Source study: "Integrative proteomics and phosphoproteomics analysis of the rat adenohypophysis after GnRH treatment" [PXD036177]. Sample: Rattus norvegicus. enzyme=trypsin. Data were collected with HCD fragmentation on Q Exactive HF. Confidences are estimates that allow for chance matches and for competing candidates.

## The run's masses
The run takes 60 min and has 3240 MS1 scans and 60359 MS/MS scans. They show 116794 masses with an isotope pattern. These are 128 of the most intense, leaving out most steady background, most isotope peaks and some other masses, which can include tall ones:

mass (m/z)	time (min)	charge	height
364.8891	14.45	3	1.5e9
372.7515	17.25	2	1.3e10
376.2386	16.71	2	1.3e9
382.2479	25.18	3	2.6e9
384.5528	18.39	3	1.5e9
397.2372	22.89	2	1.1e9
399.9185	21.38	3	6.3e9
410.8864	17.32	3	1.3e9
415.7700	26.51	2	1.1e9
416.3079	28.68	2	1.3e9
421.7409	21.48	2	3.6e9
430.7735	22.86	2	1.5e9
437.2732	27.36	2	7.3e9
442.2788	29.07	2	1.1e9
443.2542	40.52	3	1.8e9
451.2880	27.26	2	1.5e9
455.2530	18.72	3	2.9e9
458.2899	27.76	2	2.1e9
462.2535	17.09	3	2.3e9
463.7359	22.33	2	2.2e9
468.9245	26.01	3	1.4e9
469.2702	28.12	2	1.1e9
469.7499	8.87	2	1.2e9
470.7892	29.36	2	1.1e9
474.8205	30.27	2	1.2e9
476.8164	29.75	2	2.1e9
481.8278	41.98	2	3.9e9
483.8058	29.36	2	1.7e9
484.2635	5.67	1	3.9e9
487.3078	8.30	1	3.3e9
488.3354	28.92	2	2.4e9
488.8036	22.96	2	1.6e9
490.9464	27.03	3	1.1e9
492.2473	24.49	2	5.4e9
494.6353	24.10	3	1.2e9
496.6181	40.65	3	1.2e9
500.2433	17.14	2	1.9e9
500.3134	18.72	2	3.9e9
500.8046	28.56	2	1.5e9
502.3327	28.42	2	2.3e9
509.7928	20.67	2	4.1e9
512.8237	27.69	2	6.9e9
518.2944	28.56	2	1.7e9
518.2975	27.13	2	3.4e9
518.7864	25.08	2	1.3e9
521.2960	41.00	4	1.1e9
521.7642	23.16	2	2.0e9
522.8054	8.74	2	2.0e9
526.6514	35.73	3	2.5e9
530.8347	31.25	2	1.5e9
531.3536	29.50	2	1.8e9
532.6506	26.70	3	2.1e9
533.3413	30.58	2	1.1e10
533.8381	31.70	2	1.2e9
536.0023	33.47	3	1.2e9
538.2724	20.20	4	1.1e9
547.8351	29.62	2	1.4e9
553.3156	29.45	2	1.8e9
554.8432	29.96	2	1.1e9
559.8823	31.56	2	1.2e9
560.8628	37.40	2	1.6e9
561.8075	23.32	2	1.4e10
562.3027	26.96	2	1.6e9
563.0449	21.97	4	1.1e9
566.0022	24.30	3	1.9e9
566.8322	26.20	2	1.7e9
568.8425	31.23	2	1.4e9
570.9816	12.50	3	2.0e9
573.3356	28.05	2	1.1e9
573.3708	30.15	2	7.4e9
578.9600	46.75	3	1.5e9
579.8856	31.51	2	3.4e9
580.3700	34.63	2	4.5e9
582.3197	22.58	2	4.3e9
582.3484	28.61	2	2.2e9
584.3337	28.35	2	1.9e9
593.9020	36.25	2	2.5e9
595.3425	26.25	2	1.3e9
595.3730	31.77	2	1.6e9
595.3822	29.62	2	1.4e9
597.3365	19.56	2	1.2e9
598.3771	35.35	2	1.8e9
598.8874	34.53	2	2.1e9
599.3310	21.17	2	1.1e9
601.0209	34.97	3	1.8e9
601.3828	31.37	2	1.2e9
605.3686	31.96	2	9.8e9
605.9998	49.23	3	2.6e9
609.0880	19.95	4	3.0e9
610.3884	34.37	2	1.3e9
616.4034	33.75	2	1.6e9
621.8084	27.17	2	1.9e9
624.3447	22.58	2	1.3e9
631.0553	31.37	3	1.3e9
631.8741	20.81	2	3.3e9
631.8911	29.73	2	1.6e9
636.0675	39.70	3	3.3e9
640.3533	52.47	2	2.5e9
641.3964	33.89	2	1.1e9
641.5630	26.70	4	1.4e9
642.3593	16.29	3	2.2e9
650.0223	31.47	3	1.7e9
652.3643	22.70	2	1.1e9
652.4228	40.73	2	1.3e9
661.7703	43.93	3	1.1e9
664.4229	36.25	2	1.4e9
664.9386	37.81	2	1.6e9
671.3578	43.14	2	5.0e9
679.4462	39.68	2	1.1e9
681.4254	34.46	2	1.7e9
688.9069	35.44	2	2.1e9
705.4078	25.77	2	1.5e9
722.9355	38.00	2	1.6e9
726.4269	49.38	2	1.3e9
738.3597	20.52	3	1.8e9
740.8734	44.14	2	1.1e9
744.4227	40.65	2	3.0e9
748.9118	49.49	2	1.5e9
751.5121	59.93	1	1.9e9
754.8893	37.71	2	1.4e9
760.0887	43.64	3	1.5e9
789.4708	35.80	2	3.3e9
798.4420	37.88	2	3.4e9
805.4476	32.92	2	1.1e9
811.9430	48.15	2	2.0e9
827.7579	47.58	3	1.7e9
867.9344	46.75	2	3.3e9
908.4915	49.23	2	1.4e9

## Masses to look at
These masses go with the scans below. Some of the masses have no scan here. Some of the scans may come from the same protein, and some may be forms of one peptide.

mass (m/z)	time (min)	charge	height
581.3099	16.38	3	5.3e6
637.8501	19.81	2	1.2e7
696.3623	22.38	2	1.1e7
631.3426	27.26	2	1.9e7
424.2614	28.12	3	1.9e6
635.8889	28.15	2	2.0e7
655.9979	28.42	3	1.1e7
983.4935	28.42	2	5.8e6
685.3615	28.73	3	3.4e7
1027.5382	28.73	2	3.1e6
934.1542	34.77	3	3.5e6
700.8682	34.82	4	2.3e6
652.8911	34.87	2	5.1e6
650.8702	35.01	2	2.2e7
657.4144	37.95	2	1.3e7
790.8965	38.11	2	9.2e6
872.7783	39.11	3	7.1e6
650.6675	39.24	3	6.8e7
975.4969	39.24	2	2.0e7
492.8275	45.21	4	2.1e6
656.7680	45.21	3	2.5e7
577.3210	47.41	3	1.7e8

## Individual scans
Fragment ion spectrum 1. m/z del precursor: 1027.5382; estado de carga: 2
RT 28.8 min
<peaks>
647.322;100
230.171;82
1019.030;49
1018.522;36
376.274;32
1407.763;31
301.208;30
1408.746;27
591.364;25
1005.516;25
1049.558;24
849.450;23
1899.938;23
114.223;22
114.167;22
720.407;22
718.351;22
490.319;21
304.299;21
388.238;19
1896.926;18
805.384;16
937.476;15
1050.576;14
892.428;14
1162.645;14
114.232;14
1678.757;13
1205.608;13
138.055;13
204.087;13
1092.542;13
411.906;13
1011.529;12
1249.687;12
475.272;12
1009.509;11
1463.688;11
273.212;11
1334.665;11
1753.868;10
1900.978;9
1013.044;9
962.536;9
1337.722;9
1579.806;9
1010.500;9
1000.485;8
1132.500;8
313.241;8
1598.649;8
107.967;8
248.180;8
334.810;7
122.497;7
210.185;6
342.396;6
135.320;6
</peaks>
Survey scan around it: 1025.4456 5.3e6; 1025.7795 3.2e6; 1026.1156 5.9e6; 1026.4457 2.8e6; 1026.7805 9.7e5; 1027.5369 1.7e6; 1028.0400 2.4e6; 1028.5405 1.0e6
Labelled peaks: 230.17 -> intact tag; 273.21 -> a1; 301.21 -> b1; 376.27 -> y1; 388.24 -> b2; 475.27 -> b3; 490.32 -> y2; 591.36 -> y3; 647.32 -> b5; 718.35 -> b6; 720.41 -> y4; 805.38 -> b7; 849.45 -> y5; 892.43 -> b8; 962.54 -> y6; 1005.52 -> b9; 1018.52 -> prec-H2O^2; 1019.03 -> prec-NH3^2; 1049.56 -> y7; 1092.54 -> b10; 1162.65 -> y8; 1205.61 -> b11; 1249.69 -> y9; 1334.67 -> b12; 1407.76 -> y11; 1463.69 -> b13; 1579.81 -> y13; 1753.87 -> y15
Leading candidate: (tmt)-ASSGDASSLSIEETNK(tmt) (99%)
From: U4/U6.U5 tri-snRNP-associated protein 1 (Sart1, Q5XIW8)

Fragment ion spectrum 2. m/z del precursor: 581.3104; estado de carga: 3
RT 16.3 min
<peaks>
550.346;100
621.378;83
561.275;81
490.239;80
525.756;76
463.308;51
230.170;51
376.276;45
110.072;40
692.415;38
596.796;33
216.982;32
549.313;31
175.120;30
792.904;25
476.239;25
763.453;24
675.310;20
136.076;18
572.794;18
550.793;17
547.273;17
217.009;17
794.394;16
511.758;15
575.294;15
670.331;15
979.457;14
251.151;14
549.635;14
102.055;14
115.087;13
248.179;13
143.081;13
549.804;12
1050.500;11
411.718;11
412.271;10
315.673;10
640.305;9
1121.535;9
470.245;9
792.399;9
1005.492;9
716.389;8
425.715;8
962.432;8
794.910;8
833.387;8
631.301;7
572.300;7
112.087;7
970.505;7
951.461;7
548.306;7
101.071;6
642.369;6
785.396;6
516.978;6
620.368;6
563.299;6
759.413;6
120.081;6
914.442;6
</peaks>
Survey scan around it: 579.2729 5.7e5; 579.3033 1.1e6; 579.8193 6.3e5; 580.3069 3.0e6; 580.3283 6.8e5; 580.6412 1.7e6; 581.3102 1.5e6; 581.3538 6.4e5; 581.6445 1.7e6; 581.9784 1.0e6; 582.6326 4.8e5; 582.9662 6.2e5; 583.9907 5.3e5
Labelled peaks: 102.06 -> imm(E); 112.09 -> imm(R-NH3); 115.09 -> int(AA-CO); 136.08 -> imm(Y); 143.08 -> int(AA); 230.17 -> intact tag; 251.15 -> b2^2; 315.67 -> b3^2; 376.28 -> y1; 425.72 -> b5^2; 463.31 -> y2; 490.24 -> b6^2; 525.76 -> b7^2; 550.35 -> y3; 561.28 -> b8^2; 575.29 -> prec-H2O^3; 596.80 -> b9^2; 621.38 -> y4; 631.30 -> b10-H2O^2; 640.31 -> b10^2; 670.33 -> b4-NH3; 675.31 -> b11-NH3^2; 692.42 -> y5; 763.45 -> y6; 833.39 -> b5-NH3; 962.43 -> b6-NH3; 979.46 -> b6; 1050.50 -> b7; 1121.54 -> b8
Leading candidate: (tmt)-RDEGYEAAASSK(tmt) (99%)
From: U4/U6.U5 tri-snRNP-associated protein 1 (Sart1, Q5XIW8)

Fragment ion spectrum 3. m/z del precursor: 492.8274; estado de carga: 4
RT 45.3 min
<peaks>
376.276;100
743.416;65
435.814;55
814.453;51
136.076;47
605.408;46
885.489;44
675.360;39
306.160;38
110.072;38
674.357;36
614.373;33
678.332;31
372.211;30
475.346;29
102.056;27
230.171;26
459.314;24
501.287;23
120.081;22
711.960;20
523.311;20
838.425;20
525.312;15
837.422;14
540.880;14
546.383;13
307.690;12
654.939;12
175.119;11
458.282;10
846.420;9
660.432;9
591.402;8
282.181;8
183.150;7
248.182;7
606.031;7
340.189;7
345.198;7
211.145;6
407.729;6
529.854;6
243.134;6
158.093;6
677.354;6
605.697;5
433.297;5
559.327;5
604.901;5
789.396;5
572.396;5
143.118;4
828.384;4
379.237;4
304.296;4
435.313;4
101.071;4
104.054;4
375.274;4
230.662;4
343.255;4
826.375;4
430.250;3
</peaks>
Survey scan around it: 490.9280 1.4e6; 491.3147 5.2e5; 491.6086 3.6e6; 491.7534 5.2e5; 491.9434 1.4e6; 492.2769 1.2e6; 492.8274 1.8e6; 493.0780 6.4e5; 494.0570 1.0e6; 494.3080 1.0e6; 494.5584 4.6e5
Labelled peaks: 102.06 -> imm(E); 230.17 -> intact tag; 340.19 -> int(PLE); 343.26 -> b1; 376.28 -> y1; 435.81 -> b4^2; 475.35 -> y2; 540.88 -> b6^2; 546.38 -> y3; 605.41 -> b7^2; 654.94 -> b8^2; 660.43 -> y4; 711.96 -> b9^2
Leading candidate: (tmt)-LGLK(tmt)PLEVNAVK(tmt) (99%)
From: U4/U6.U5 tri-snRNP-associated protein 1 (Sart1, Q5XIW8)

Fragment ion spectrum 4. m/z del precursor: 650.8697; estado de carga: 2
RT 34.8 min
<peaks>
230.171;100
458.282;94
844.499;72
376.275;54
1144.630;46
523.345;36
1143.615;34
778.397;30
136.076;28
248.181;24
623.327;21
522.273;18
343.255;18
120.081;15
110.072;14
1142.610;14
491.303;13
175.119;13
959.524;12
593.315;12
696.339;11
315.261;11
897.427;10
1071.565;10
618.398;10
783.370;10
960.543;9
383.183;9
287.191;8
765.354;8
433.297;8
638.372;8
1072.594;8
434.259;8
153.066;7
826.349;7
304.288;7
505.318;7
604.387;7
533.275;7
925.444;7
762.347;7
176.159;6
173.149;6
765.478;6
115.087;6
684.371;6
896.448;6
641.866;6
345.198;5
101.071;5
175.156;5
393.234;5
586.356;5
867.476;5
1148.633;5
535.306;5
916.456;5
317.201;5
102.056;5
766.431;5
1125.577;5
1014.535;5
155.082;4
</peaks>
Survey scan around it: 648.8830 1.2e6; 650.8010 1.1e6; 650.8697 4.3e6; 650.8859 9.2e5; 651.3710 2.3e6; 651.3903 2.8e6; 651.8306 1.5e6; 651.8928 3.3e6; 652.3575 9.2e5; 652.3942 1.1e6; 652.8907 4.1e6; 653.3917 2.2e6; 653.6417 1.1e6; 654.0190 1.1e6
Labelled peaks: 101.07 -> imm(Q); 120.08 -> imm(F); 230.17 -> intact tag; 287.19 -> b1; 376.28 -> y1; 434.26 -> b2; 523.35 -> y2; 535.31 -> b3; 638.37 -> y3; 641.87 -> prec-H2O^2; 766.43 -> y4; 778.40 -> b5; 867.48 -> y5; 1014.54 -> y6
Leading candidate: (tmt)-GFTQDFK(tmt) (99%)
From: U4/U6.U5 tri-snRNP-associated protein 1 (Sart1, Q5XIW8)

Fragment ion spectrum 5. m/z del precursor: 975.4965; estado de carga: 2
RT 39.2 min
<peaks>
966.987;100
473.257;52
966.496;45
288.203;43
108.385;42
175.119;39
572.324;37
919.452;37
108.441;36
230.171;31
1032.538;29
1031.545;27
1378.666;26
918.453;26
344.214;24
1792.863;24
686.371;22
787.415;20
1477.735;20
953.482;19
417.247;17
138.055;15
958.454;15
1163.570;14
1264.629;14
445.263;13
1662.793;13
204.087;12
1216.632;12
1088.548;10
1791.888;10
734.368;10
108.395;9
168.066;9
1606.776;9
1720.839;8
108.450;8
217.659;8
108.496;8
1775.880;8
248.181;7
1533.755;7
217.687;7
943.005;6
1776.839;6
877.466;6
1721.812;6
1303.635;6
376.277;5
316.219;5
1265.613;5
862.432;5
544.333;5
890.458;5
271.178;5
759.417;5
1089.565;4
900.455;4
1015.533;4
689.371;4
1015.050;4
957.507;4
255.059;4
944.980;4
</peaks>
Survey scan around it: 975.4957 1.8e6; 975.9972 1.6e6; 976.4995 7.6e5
Labelled peaks: 175.12 -> y1; 230.17 -> intact tag; 271.18 -> y2-NH3; 288.20 -> y2; 316.22 -> a1; 344.21 -> b1; 417.25 -> y3; 445.26 -> a2; 473.26 -> b2; 544.33 -> a3; 572.32 -> b3; 686.37 -> b4; 734.37 -> y6; 759.42 -> a5; 787.42 -> b5; 862.43 -> y7; 890.46 -> a6; 900.46 -> b6-H2O; 918.45 -> b6; 919.45 -> y8; 966.50 -> prec-H2O^2; 966.99 -> prec-NH3^2; 1031.55 -> b7; 1032.54 -> y9; 1088.55 -> b8; 1163.57 -> y10; 1216.63 -> b9; 1264.63 -> y11; 1303.64 -> b10; 1378.67 -> y12; 1477.74 -> y13; 1533.76 -> b12; 1606.78 -> y14; 1662.79 -> b13; 1775.88 -> b14
Leading candidate: (tmt)-NEVNTMLGQSTEELR (99%)
From: Apolipoprotein E (Apoe, P02650)

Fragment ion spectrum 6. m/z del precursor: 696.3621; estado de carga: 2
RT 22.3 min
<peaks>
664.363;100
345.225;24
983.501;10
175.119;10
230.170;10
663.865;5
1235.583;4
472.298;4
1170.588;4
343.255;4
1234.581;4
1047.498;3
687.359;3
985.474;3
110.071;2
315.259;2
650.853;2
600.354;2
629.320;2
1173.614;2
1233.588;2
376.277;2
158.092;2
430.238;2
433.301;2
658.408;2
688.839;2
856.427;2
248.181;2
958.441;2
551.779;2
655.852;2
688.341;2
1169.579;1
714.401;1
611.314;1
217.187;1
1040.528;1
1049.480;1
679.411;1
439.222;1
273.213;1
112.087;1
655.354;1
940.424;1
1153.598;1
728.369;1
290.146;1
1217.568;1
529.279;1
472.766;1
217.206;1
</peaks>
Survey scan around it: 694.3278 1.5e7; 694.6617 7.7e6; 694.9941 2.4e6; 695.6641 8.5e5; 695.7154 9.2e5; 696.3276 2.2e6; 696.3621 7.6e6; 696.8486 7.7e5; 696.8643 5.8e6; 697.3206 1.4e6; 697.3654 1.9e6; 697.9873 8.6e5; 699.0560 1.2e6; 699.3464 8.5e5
Labelled peaks: 112.09 -> imm(R-NH3); 158.09 -> y1-NH3; 175.12 -> y1; 230.17 -> intact tag; 315.26 -> a1; 343.26 -> b1; 345.23 -> y3; 472.30 -> b2; 600.35 -> b3; 664.36 -> prec-CH4SO^2; 687.36 -> prec-H2O^2; 714.40 -> b5; 728.37 -> y8-CH4SO; 856.43 -> y9-CH4SO; 983.50 -> b8-CH4SO; 985.47 -> y10-CH4SO; 1040.53 -> b9-CH4SO; 1047.50 -> b8
Leading candidate: (tmt)-LEQGGM(ox)ADGLR (99%)
From: U4/U6.U5 tri-snRNP-associated protein 1 (Sart1, Q5XIW8)

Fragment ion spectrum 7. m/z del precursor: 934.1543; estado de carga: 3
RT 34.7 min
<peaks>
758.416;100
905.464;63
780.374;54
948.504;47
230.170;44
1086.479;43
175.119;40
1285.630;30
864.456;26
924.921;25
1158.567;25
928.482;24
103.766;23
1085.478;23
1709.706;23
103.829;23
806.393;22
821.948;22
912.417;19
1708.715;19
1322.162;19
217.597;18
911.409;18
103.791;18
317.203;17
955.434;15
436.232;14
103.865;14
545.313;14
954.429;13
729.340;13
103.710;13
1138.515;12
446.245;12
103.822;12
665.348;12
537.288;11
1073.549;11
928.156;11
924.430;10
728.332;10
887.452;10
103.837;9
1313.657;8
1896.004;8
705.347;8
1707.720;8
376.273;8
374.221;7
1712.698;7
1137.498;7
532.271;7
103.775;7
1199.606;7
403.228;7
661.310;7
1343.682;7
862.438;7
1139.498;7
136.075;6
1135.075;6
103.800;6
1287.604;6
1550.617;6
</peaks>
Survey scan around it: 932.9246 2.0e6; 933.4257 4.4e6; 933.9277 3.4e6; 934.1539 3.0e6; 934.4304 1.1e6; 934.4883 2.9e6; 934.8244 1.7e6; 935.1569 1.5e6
Labelled peaks: 175.12 -> y1; 230.17 -> intact tag; 317.20 -> b1; 403.23 -> y3; 446.25 -> b2; 532.27 -> y4; 545.31 -> b3; 661.31 -> y5; 705.35 -> b4; 758.42 -> y11^2; 806.39 -> b5; 821.95 -> b11^2; 864.46 -> y13^2; 887.45 -> b6-H2O; 905.46 -> b6; 928.16 -> prec-H2O^3; 928.48 -> prec-NH3^3; 948.50 -> y15^2; 1073.55 -> b8; 1158.57 -> y10; 1199.61 -> b18^2; 1285.63 -> b10; 1313.66 -> b20^2; 1896.00 -> y15
Leading candidate: (tmt)-SEVC(cam)TVPAPDK(tmt)PALSEEEVER (99%)
From: Eukaryotic translation initiation factor 4 gamma, 3 (Eif4g3, A0A8I6A378)
Looks chimeric with: (tmt)-SGYQDMPEYENFR [z=2] - 374.22 -> b2; 436.23 -> y3; 537.29 -> b3; 665.35 -> b4; 728.33 -> y5; 780.37 -> b5; 911.41 -> b6; 954.43 -> y7; 1085.48 -> y8

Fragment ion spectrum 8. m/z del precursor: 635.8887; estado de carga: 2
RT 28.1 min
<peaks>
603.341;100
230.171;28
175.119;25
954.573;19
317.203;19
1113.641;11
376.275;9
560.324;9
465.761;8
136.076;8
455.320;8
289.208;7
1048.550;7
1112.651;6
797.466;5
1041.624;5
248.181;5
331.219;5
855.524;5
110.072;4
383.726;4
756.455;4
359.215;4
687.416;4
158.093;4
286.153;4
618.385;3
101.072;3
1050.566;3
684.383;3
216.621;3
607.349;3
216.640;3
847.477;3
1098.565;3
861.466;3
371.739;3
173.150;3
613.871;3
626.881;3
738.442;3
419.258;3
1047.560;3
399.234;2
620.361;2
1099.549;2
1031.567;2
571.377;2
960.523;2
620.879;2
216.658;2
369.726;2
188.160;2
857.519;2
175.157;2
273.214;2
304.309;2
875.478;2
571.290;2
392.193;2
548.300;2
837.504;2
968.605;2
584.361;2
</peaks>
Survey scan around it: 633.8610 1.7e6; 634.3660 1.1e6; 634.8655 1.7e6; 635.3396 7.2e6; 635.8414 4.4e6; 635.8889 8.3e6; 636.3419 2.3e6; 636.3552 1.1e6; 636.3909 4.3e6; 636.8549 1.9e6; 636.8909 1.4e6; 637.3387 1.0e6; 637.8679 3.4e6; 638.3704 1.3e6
Labelled peaks: 101.07 -> imm(Q); 158.09 -> y1-NH3; 175.12 -> y1; 230.17 -> intact tag; 286.15 -> y2-NH3; 289.21 -> a1; 317.20 -> b1; 399.23 -> y3-NH3; 584.36 -> b4; 626.88 -> prec-H2O^2; 687.42 -> y6; 738.44 -> b6-H2O; 756.46 -> b6; 837.50 -> b7-H2O; 855.52 -> b7; 857.52 -> y8; 954.57 -> y9; 968.61 -> b8
Leading candidate: (tmt)-SPAVATVIQR (99%)
From: Eukaryotic translation initiation factor 4 gamma, 3 (Eif4g3, A0A8I6A378)

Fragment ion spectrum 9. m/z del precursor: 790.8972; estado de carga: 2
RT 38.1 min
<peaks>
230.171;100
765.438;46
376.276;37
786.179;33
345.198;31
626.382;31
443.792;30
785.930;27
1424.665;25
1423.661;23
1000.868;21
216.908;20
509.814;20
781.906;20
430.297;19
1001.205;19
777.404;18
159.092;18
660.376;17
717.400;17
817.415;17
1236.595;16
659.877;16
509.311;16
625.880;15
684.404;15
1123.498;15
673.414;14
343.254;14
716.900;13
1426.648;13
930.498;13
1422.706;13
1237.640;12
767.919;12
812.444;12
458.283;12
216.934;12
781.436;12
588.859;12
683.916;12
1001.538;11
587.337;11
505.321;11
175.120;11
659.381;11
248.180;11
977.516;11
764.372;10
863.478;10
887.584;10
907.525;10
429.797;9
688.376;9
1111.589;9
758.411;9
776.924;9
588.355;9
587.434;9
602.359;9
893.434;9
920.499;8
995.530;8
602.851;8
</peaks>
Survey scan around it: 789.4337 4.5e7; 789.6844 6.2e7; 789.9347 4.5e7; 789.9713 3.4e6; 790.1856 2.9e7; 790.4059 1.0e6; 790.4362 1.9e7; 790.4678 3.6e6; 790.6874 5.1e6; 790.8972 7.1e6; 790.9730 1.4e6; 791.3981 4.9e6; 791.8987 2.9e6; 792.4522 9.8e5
Labelled peaks: 175.12 -> y1; 230.17 -> intact tag; 345.20 -> b1; 458.28 -> b2; 660.38 -> a4; 688.38 -> b4; 764.37 -> y8; 817.42 -> b5; 930.50 -> b6; 1123.50 -> y11; 1236.60 -> y12
Leading candidate: (tmt)-DITEEIMSGGGSR (90%)
From: Eukaryotic translation initiation factor 4 gamma, 3 (Eif4g3, A0A8I6A378)

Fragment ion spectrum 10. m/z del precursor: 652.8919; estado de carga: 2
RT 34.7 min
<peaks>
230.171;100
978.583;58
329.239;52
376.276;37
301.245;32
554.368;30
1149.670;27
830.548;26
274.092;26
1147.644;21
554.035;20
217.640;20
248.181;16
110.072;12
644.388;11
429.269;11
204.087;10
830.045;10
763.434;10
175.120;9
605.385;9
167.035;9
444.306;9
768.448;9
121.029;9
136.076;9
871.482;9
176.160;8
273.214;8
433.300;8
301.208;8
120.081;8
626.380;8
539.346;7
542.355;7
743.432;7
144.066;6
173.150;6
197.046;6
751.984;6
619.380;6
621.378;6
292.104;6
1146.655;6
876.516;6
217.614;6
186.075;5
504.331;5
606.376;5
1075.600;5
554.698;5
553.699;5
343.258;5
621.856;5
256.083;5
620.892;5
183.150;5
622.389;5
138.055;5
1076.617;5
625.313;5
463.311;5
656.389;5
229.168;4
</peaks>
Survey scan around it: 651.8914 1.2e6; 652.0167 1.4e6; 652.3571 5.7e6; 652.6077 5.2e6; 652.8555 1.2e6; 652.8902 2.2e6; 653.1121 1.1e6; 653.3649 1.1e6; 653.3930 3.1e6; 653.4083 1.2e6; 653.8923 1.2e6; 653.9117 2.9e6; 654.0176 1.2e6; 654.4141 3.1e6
Labelled peaks: 230.17 -> intact tag; 273.21 -> a1; 301.21 -> b1; 376.28 -> y1; 429.27 -> b2; 433.30 -> y2; 542.36 -> b3; 619.38 -> y3; 644.39 -> prec-NH3^2; 763.43 -> y5; 876.52 -> y6
Leading candidate: (tmt)-AQLGSWGK(tmt) (90%)
From: Eukaryotic translation initiation factor 4 gamma, 3 (Eif4g3, A0A8I6A378)

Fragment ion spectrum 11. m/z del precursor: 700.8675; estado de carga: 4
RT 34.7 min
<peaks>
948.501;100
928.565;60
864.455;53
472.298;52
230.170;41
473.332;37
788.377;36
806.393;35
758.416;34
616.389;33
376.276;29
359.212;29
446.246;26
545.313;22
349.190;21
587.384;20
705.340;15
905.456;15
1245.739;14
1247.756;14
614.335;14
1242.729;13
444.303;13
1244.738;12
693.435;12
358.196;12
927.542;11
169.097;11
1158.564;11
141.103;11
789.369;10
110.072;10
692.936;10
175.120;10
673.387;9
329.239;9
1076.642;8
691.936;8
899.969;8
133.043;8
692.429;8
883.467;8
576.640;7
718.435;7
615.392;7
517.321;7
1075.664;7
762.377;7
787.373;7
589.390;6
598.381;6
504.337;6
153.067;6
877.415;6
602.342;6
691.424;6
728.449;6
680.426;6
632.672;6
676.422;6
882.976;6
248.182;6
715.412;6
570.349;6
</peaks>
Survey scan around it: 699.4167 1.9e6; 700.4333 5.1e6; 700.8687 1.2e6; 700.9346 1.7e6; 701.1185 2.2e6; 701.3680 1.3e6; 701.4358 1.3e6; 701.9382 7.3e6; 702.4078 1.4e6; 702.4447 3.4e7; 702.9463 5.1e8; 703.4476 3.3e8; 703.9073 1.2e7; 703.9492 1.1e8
The same neutral mass as scan 7, in a different charge state and at about the same time. Recurring here: that scan's b4, b5, b6, y1, y10, y11^2, y13^2 and y15^2.
Labelled peaks: 133.04 -> imm(C(cam)); 175.12 -> y1; 230.17 -> intact tag; 446.25 -> b2; 517.32 -> a3; 545.31 -> b3; 570.35 -> int(PDK(tmt)); 576.64 -> y13^3; 632.67 -> y15^3; 705.34 -> b4; 758.42 -> y11^2; 788.38 -> b5-H2O; 806.39 -> b5; 864.46 -> y13^2; 899.97 -> y14^2; 905.46 -> b6; 948.50 -> y15^2; 1158.56 -> y10
Leading candidate: (tmt)-SEVC(cam)TVPAPDK(tmt)PALSEEEVER (99%)
From: Eukaryotic translation initiation factor 4 gamma, 3 (Eif4g3, A0A8I6A378)

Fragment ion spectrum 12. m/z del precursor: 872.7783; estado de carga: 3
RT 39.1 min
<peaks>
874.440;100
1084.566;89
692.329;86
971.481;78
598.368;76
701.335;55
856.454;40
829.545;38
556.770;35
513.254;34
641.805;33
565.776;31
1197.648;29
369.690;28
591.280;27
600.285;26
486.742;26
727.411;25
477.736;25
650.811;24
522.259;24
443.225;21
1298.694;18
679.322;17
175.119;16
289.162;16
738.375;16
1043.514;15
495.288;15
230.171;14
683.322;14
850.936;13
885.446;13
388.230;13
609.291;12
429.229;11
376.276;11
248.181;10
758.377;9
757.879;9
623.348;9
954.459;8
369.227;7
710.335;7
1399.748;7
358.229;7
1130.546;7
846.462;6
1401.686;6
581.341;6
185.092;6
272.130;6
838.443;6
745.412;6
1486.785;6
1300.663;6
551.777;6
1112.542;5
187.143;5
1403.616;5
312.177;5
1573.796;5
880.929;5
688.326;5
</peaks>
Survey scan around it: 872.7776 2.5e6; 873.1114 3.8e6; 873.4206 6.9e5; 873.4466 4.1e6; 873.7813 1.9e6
Labelled peaks: 175.12 -> y1; 230.17 -> intact tag; 289.16 -> y2; 312.18 -> b3^2; 358.23 -> b1; 369.69 -> b4^2; 388.23 -> y3; 443.23 -> b5^2; 477.74 -> b6-H2O^2; 486.74 -> b6^2; 495.29 -> b2; 513.25 -> b7-H2O^2; 522.26 -> b7^2; 556.77 -> b8-H2O^2; 565.78 -> b8^2; 581.34 -> y5-NH3; 598.37 -> y5; 600.29 -> b9-H2O^2; 609.29 -> b9^2; 623.35 -> b3; 650.81 -> b10-H2O^2; 701.34 -> b11-H2O^2; 710.34 -> b11^2; 727.41 -> y6; 738.38 -> b4; 757.88 -> b12-H2O^2; 758.38 -> b12-H2O^2+i; 838.44 -> y7-H2O; 856.45 -> y7; 880.93 -> b14^2; 885.45 -> b5; 954.46 -> b6-H2O; 971.48 -> y8; 1043.51 -> b7; 1084.57 -> y9; 1112.54 -> b8-H2O; 1130.55 -> b8; 1197.65 -> y10; 1298.69 -> y11; 1399.75 -> y12; 1486.79 -> y13; 1573.80 -> y14
Leading candidate: (tmt)-QHQDFSASSTTILDEEPIVNR (99%)
From: U4/U6.U5 tri-snRNP-associated protein 1 (Sart1, Q5XIW8)

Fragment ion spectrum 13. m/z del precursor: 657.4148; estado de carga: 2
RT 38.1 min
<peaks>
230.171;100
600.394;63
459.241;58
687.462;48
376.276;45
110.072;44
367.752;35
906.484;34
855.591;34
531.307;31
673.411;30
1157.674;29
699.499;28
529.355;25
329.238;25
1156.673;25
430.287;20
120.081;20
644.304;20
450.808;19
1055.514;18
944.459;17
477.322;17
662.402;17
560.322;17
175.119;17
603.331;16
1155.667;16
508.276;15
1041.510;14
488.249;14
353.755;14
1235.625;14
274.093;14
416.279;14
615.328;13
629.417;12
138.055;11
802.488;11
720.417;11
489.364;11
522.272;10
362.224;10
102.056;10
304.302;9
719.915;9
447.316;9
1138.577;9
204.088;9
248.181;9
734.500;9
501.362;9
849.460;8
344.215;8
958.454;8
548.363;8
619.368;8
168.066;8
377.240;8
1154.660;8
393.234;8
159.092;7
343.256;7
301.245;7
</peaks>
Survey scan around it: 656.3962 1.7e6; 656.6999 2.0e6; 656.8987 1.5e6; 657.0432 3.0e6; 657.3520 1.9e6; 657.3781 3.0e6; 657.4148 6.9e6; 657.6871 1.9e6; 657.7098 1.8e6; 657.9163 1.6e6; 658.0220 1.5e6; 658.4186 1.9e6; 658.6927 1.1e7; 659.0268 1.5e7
Labelled peaks: 230.17 -> intact tag; 344.22 -> b1; 376.28 -> y1; 459.24 -> b2; 489.36 -> y2; 615.33 -> b4; 699.50 -> y4; 855.59 -> y6
Leading candidate: (tmt)-NN(deam)GVPILK(tmt) (99%)
From: Complement component C8 beta chain (C8b, P55314)

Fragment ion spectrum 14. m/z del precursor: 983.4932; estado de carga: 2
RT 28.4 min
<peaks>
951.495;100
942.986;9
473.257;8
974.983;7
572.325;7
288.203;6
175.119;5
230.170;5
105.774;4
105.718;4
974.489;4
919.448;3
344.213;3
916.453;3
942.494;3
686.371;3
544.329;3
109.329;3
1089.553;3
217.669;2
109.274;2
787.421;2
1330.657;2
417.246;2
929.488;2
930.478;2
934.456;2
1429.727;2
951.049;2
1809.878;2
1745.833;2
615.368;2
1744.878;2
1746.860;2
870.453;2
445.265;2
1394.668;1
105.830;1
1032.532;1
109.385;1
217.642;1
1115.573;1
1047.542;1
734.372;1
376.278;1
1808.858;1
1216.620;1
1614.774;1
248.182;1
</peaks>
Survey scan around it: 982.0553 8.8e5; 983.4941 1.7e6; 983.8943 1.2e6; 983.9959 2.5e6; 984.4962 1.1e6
Compared with scan 5, this peptide measures about 15.99 Da heavier. Shared peaks include scan 5's b4, b5, y1, y2, y3, y6, y8 and y9. Moved by the same mass: that scan's b6 to 934.46, b7 to 1047.54, y12 to 1394.67.
Labelled peaks: 175.12 -> y1; 230.17 -> intact tag; 288.20 -> y2; 344.21 -> b1; 417.25 -> y3; 445.27 -> a2; 473.26 -> b2; 544.33 -> a3; 572.33 -> b3; 686.37 -> b4; 734.37 -> y6; 787.42 -> b5; 870.45 -> b6-CH4SO; 916.45 -> b6-H2O; 919.45 -> y8; 934.46 -> b6; 951.50 -> prec-CH4SO^2; 974.49 -> prec-H2O^2; 974.98 -> prec-NH3^2; 1032.53 -> y9; 1047.54 -> b7; 1115.57 -> y10-CH4SO; 1216.62 -> y11-CH4SO; 1330.66 -> y12-CH4SO; 1394.67 -> y12; 1429.73 -> y13-CH4SO
Leading candidate: (tmt)-NEVNTM(ox)LGQSTEELR (99%)
From: Apolipoprotein E (Apoe, P02650)

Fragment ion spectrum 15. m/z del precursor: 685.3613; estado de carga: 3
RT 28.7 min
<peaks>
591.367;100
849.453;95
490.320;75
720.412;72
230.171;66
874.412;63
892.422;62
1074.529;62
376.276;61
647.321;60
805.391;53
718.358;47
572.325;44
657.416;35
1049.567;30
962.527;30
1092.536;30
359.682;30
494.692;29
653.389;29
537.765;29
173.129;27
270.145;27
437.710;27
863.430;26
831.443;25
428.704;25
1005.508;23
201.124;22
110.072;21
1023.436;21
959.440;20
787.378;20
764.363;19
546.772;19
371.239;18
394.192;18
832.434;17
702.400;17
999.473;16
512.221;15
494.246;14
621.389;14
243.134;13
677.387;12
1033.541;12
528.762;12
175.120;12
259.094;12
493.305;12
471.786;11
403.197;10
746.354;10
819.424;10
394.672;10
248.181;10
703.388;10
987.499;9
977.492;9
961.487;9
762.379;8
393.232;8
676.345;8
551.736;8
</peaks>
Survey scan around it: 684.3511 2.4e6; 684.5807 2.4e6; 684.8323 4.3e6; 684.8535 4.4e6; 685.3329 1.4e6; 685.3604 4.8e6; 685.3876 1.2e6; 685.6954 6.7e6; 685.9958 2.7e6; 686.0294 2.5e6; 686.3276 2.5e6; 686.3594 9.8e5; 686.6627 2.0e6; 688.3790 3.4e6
Same neutral mass as scan 1, at another charge and at about the same time. Shared peaks include that scan's b9, b10, y1, y2, y3, y4, y5 and y7.
Labelled peaks: 173.13 -> int(SL-CO); 201.12 -> int(SL); 230.17 -> intact tag; 243.13 -> int(IE); 259.09 -> int(EE); 376.28 -> y1; 490.32 -> y2; 591.37 -> y3; 647.32 -> b5; 702.40 -> y4-H2O; 703.39 -> y4-NH3; 718.36 -> b6; 720.41 -> y4; 787.38 -> b7-H2O; 805.39 -> b7; 831.44 -> y5-H2O; 832.43 -> y5-NH3; 849.45 -> y5; 874.41 -> b8-H2O; 892.42 -> b8; 987.50 -> b9-H2O; 1005.51 -> b9; 1049.57 -> y7; 1074.53 -> b10-H2O; 1092.54 -> b10
Leading candidate: (tmt)-ASSGDASSLSIEETNK(tmt) (99%)
From: U4/U6.U5 tri-snRNP-associated protein 1 (Sart1, Q5XIW8)

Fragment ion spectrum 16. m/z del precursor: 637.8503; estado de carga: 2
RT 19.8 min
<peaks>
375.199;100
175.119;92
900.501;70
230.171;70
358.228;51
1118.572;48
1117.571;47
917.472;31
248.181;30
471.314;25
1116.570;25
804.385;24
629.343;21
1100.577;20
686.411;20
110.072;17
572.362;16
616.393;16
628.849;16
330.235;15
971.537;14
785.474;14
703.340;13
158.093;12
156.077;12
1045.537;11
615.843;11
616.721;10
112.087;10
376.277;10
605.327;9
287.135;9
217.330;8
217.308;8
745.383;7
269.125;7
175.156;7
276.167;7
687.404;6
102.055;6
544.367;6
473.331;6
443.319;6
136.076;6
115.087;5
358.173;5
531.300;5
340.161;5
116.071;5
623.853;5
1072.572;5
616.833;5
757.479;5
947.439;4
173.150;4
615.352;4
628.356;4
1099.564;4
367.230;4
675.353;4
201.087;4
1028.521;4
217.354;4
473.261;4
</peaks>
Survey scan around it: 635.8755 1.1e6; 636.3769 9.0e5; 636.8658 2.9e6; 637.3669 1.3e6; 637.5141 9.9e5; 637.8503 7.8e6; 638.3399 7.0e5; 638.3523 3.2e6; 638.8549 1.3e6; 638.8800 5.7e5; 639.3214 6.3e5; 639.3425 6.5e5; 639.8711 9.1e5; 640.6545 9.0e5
Labelled peaks: 102.06 -> imm(E); 112.09 -> imm(R-NH3); 158.09 -> y1-NH3; 175.12 -> y1; 201.09 -> int(AE); 230.17 -> intact tag; 287.14 -> y2-NH3; 330.24 -> a1; 358.17 -> y3-NH3; 358.23 -> b1; 375.20 -> y3; 443.32 -> a2; 471.31 -> b2; 544.37 -> a3; 572.36 -> b3; 628.85 -> prec-H2O^2; 629.34 -> prec-NH3^2; 686.41 -> b5; 703.34 -> y7; 757.48 -> a6; 785.47 -> b6; 804.39 -> y8; 900.50 -> b7; 917.47 -> y9; 971.54 -> b8; 1100.58 -> b9
Leading candidate: (tmt)-QLTGGVDAER (99%)
From: Eukaryotic translation initiation factor 4 gamma, 3 (Eif4g3, A0A8I6A378)

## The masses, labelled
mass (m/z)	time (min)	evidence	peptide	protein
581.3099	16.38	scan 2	(tmt)-RDEGYEAAASSK(tmt)	Sart1
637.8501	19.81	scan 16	(tmt)-QLTGGVDAER	Eif4g3
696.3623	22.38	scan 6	(tmt)-LEQGGM(ox)ADGLR	Sart1
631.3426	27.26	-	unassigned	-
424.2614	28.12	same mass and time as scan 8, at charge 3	(tmt)-SPAVATVIQR	Eif4g3
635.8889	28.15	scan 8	(tmt)-SPAVATVIQR	Eif4g3
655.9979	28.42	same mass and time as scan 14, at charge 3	(tmt)-NEVNTM(ox)LGQSTEELR	Apoe
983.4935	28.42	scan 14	(tmt)-NEVNTM(ox)LGQSTEELR	Apoe
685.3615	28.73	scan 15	(tmt)-ASSGDASSLSIEETNK(tmt)	Sart1
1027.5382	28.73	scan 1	(tmt)-ASSGDASSLSIEETNK(tmt)	Sart1
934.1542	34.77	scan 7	(tmt)-SEVC(cam)TVPAPDK(tmt)PALSEEEVER	Eif4g3
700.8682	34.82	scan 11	(tmt)-SEVC(cam)TVPAPDK(tmt)PALSEEEVER	Eif4g3
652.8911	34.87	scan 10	(tmt)-AQLGSWGK(tmt)	Eif4g3
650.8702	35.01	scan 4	(tmt)-GFTQDFK(tmt)	Sart1
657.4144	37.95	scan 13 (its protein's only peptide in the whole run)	(tmt)-NN(deam)GVPILK(tmt)	C8b (rests on one peptide)
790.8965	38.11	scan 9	(tmt)-DITEEIMSGGGSR	Eif4g3
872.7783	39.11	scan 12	(tmt)-QHQDFSASSTTILDEEPIVNR	Sart1
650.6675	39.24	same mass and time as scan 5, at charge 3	(tmt)-NEVNTMLGQSTEELR	Apoe
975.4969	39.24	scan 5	(tmt)-NEVNTMLGQSTEELR	Apoe
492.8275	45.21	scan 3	(tmt)-LGLK(tmt)PLEVNAVK(tmt)	Sart1
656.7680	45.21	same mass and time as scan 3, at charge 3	(tmt)-LGLK(tmt)PLEVNAVK(tmt)	Sart1
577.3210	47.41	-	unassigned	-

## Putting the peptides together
- Scans 1, 2, 3, 4, 6, 12 and 15: 6 peptides of U4/U6.U5 tri-snRNP-associated protein 1 (Sart1, Q5XIW8). These scans cover residues 98-125, 130-141, 351-361, 622-642 and 699-705 of its 806 residues.
- Scans 7, 8, 9, 10, 11 and 16: 5 peptides of Eukaryotic translation initiation factor 4 gamma, 3 (Eif4g3, A0A8I6A378). These scans cover residues 344-356, 626-635, 1255-1262, 1363-1372 and 1388-1408 of its 1769 residues.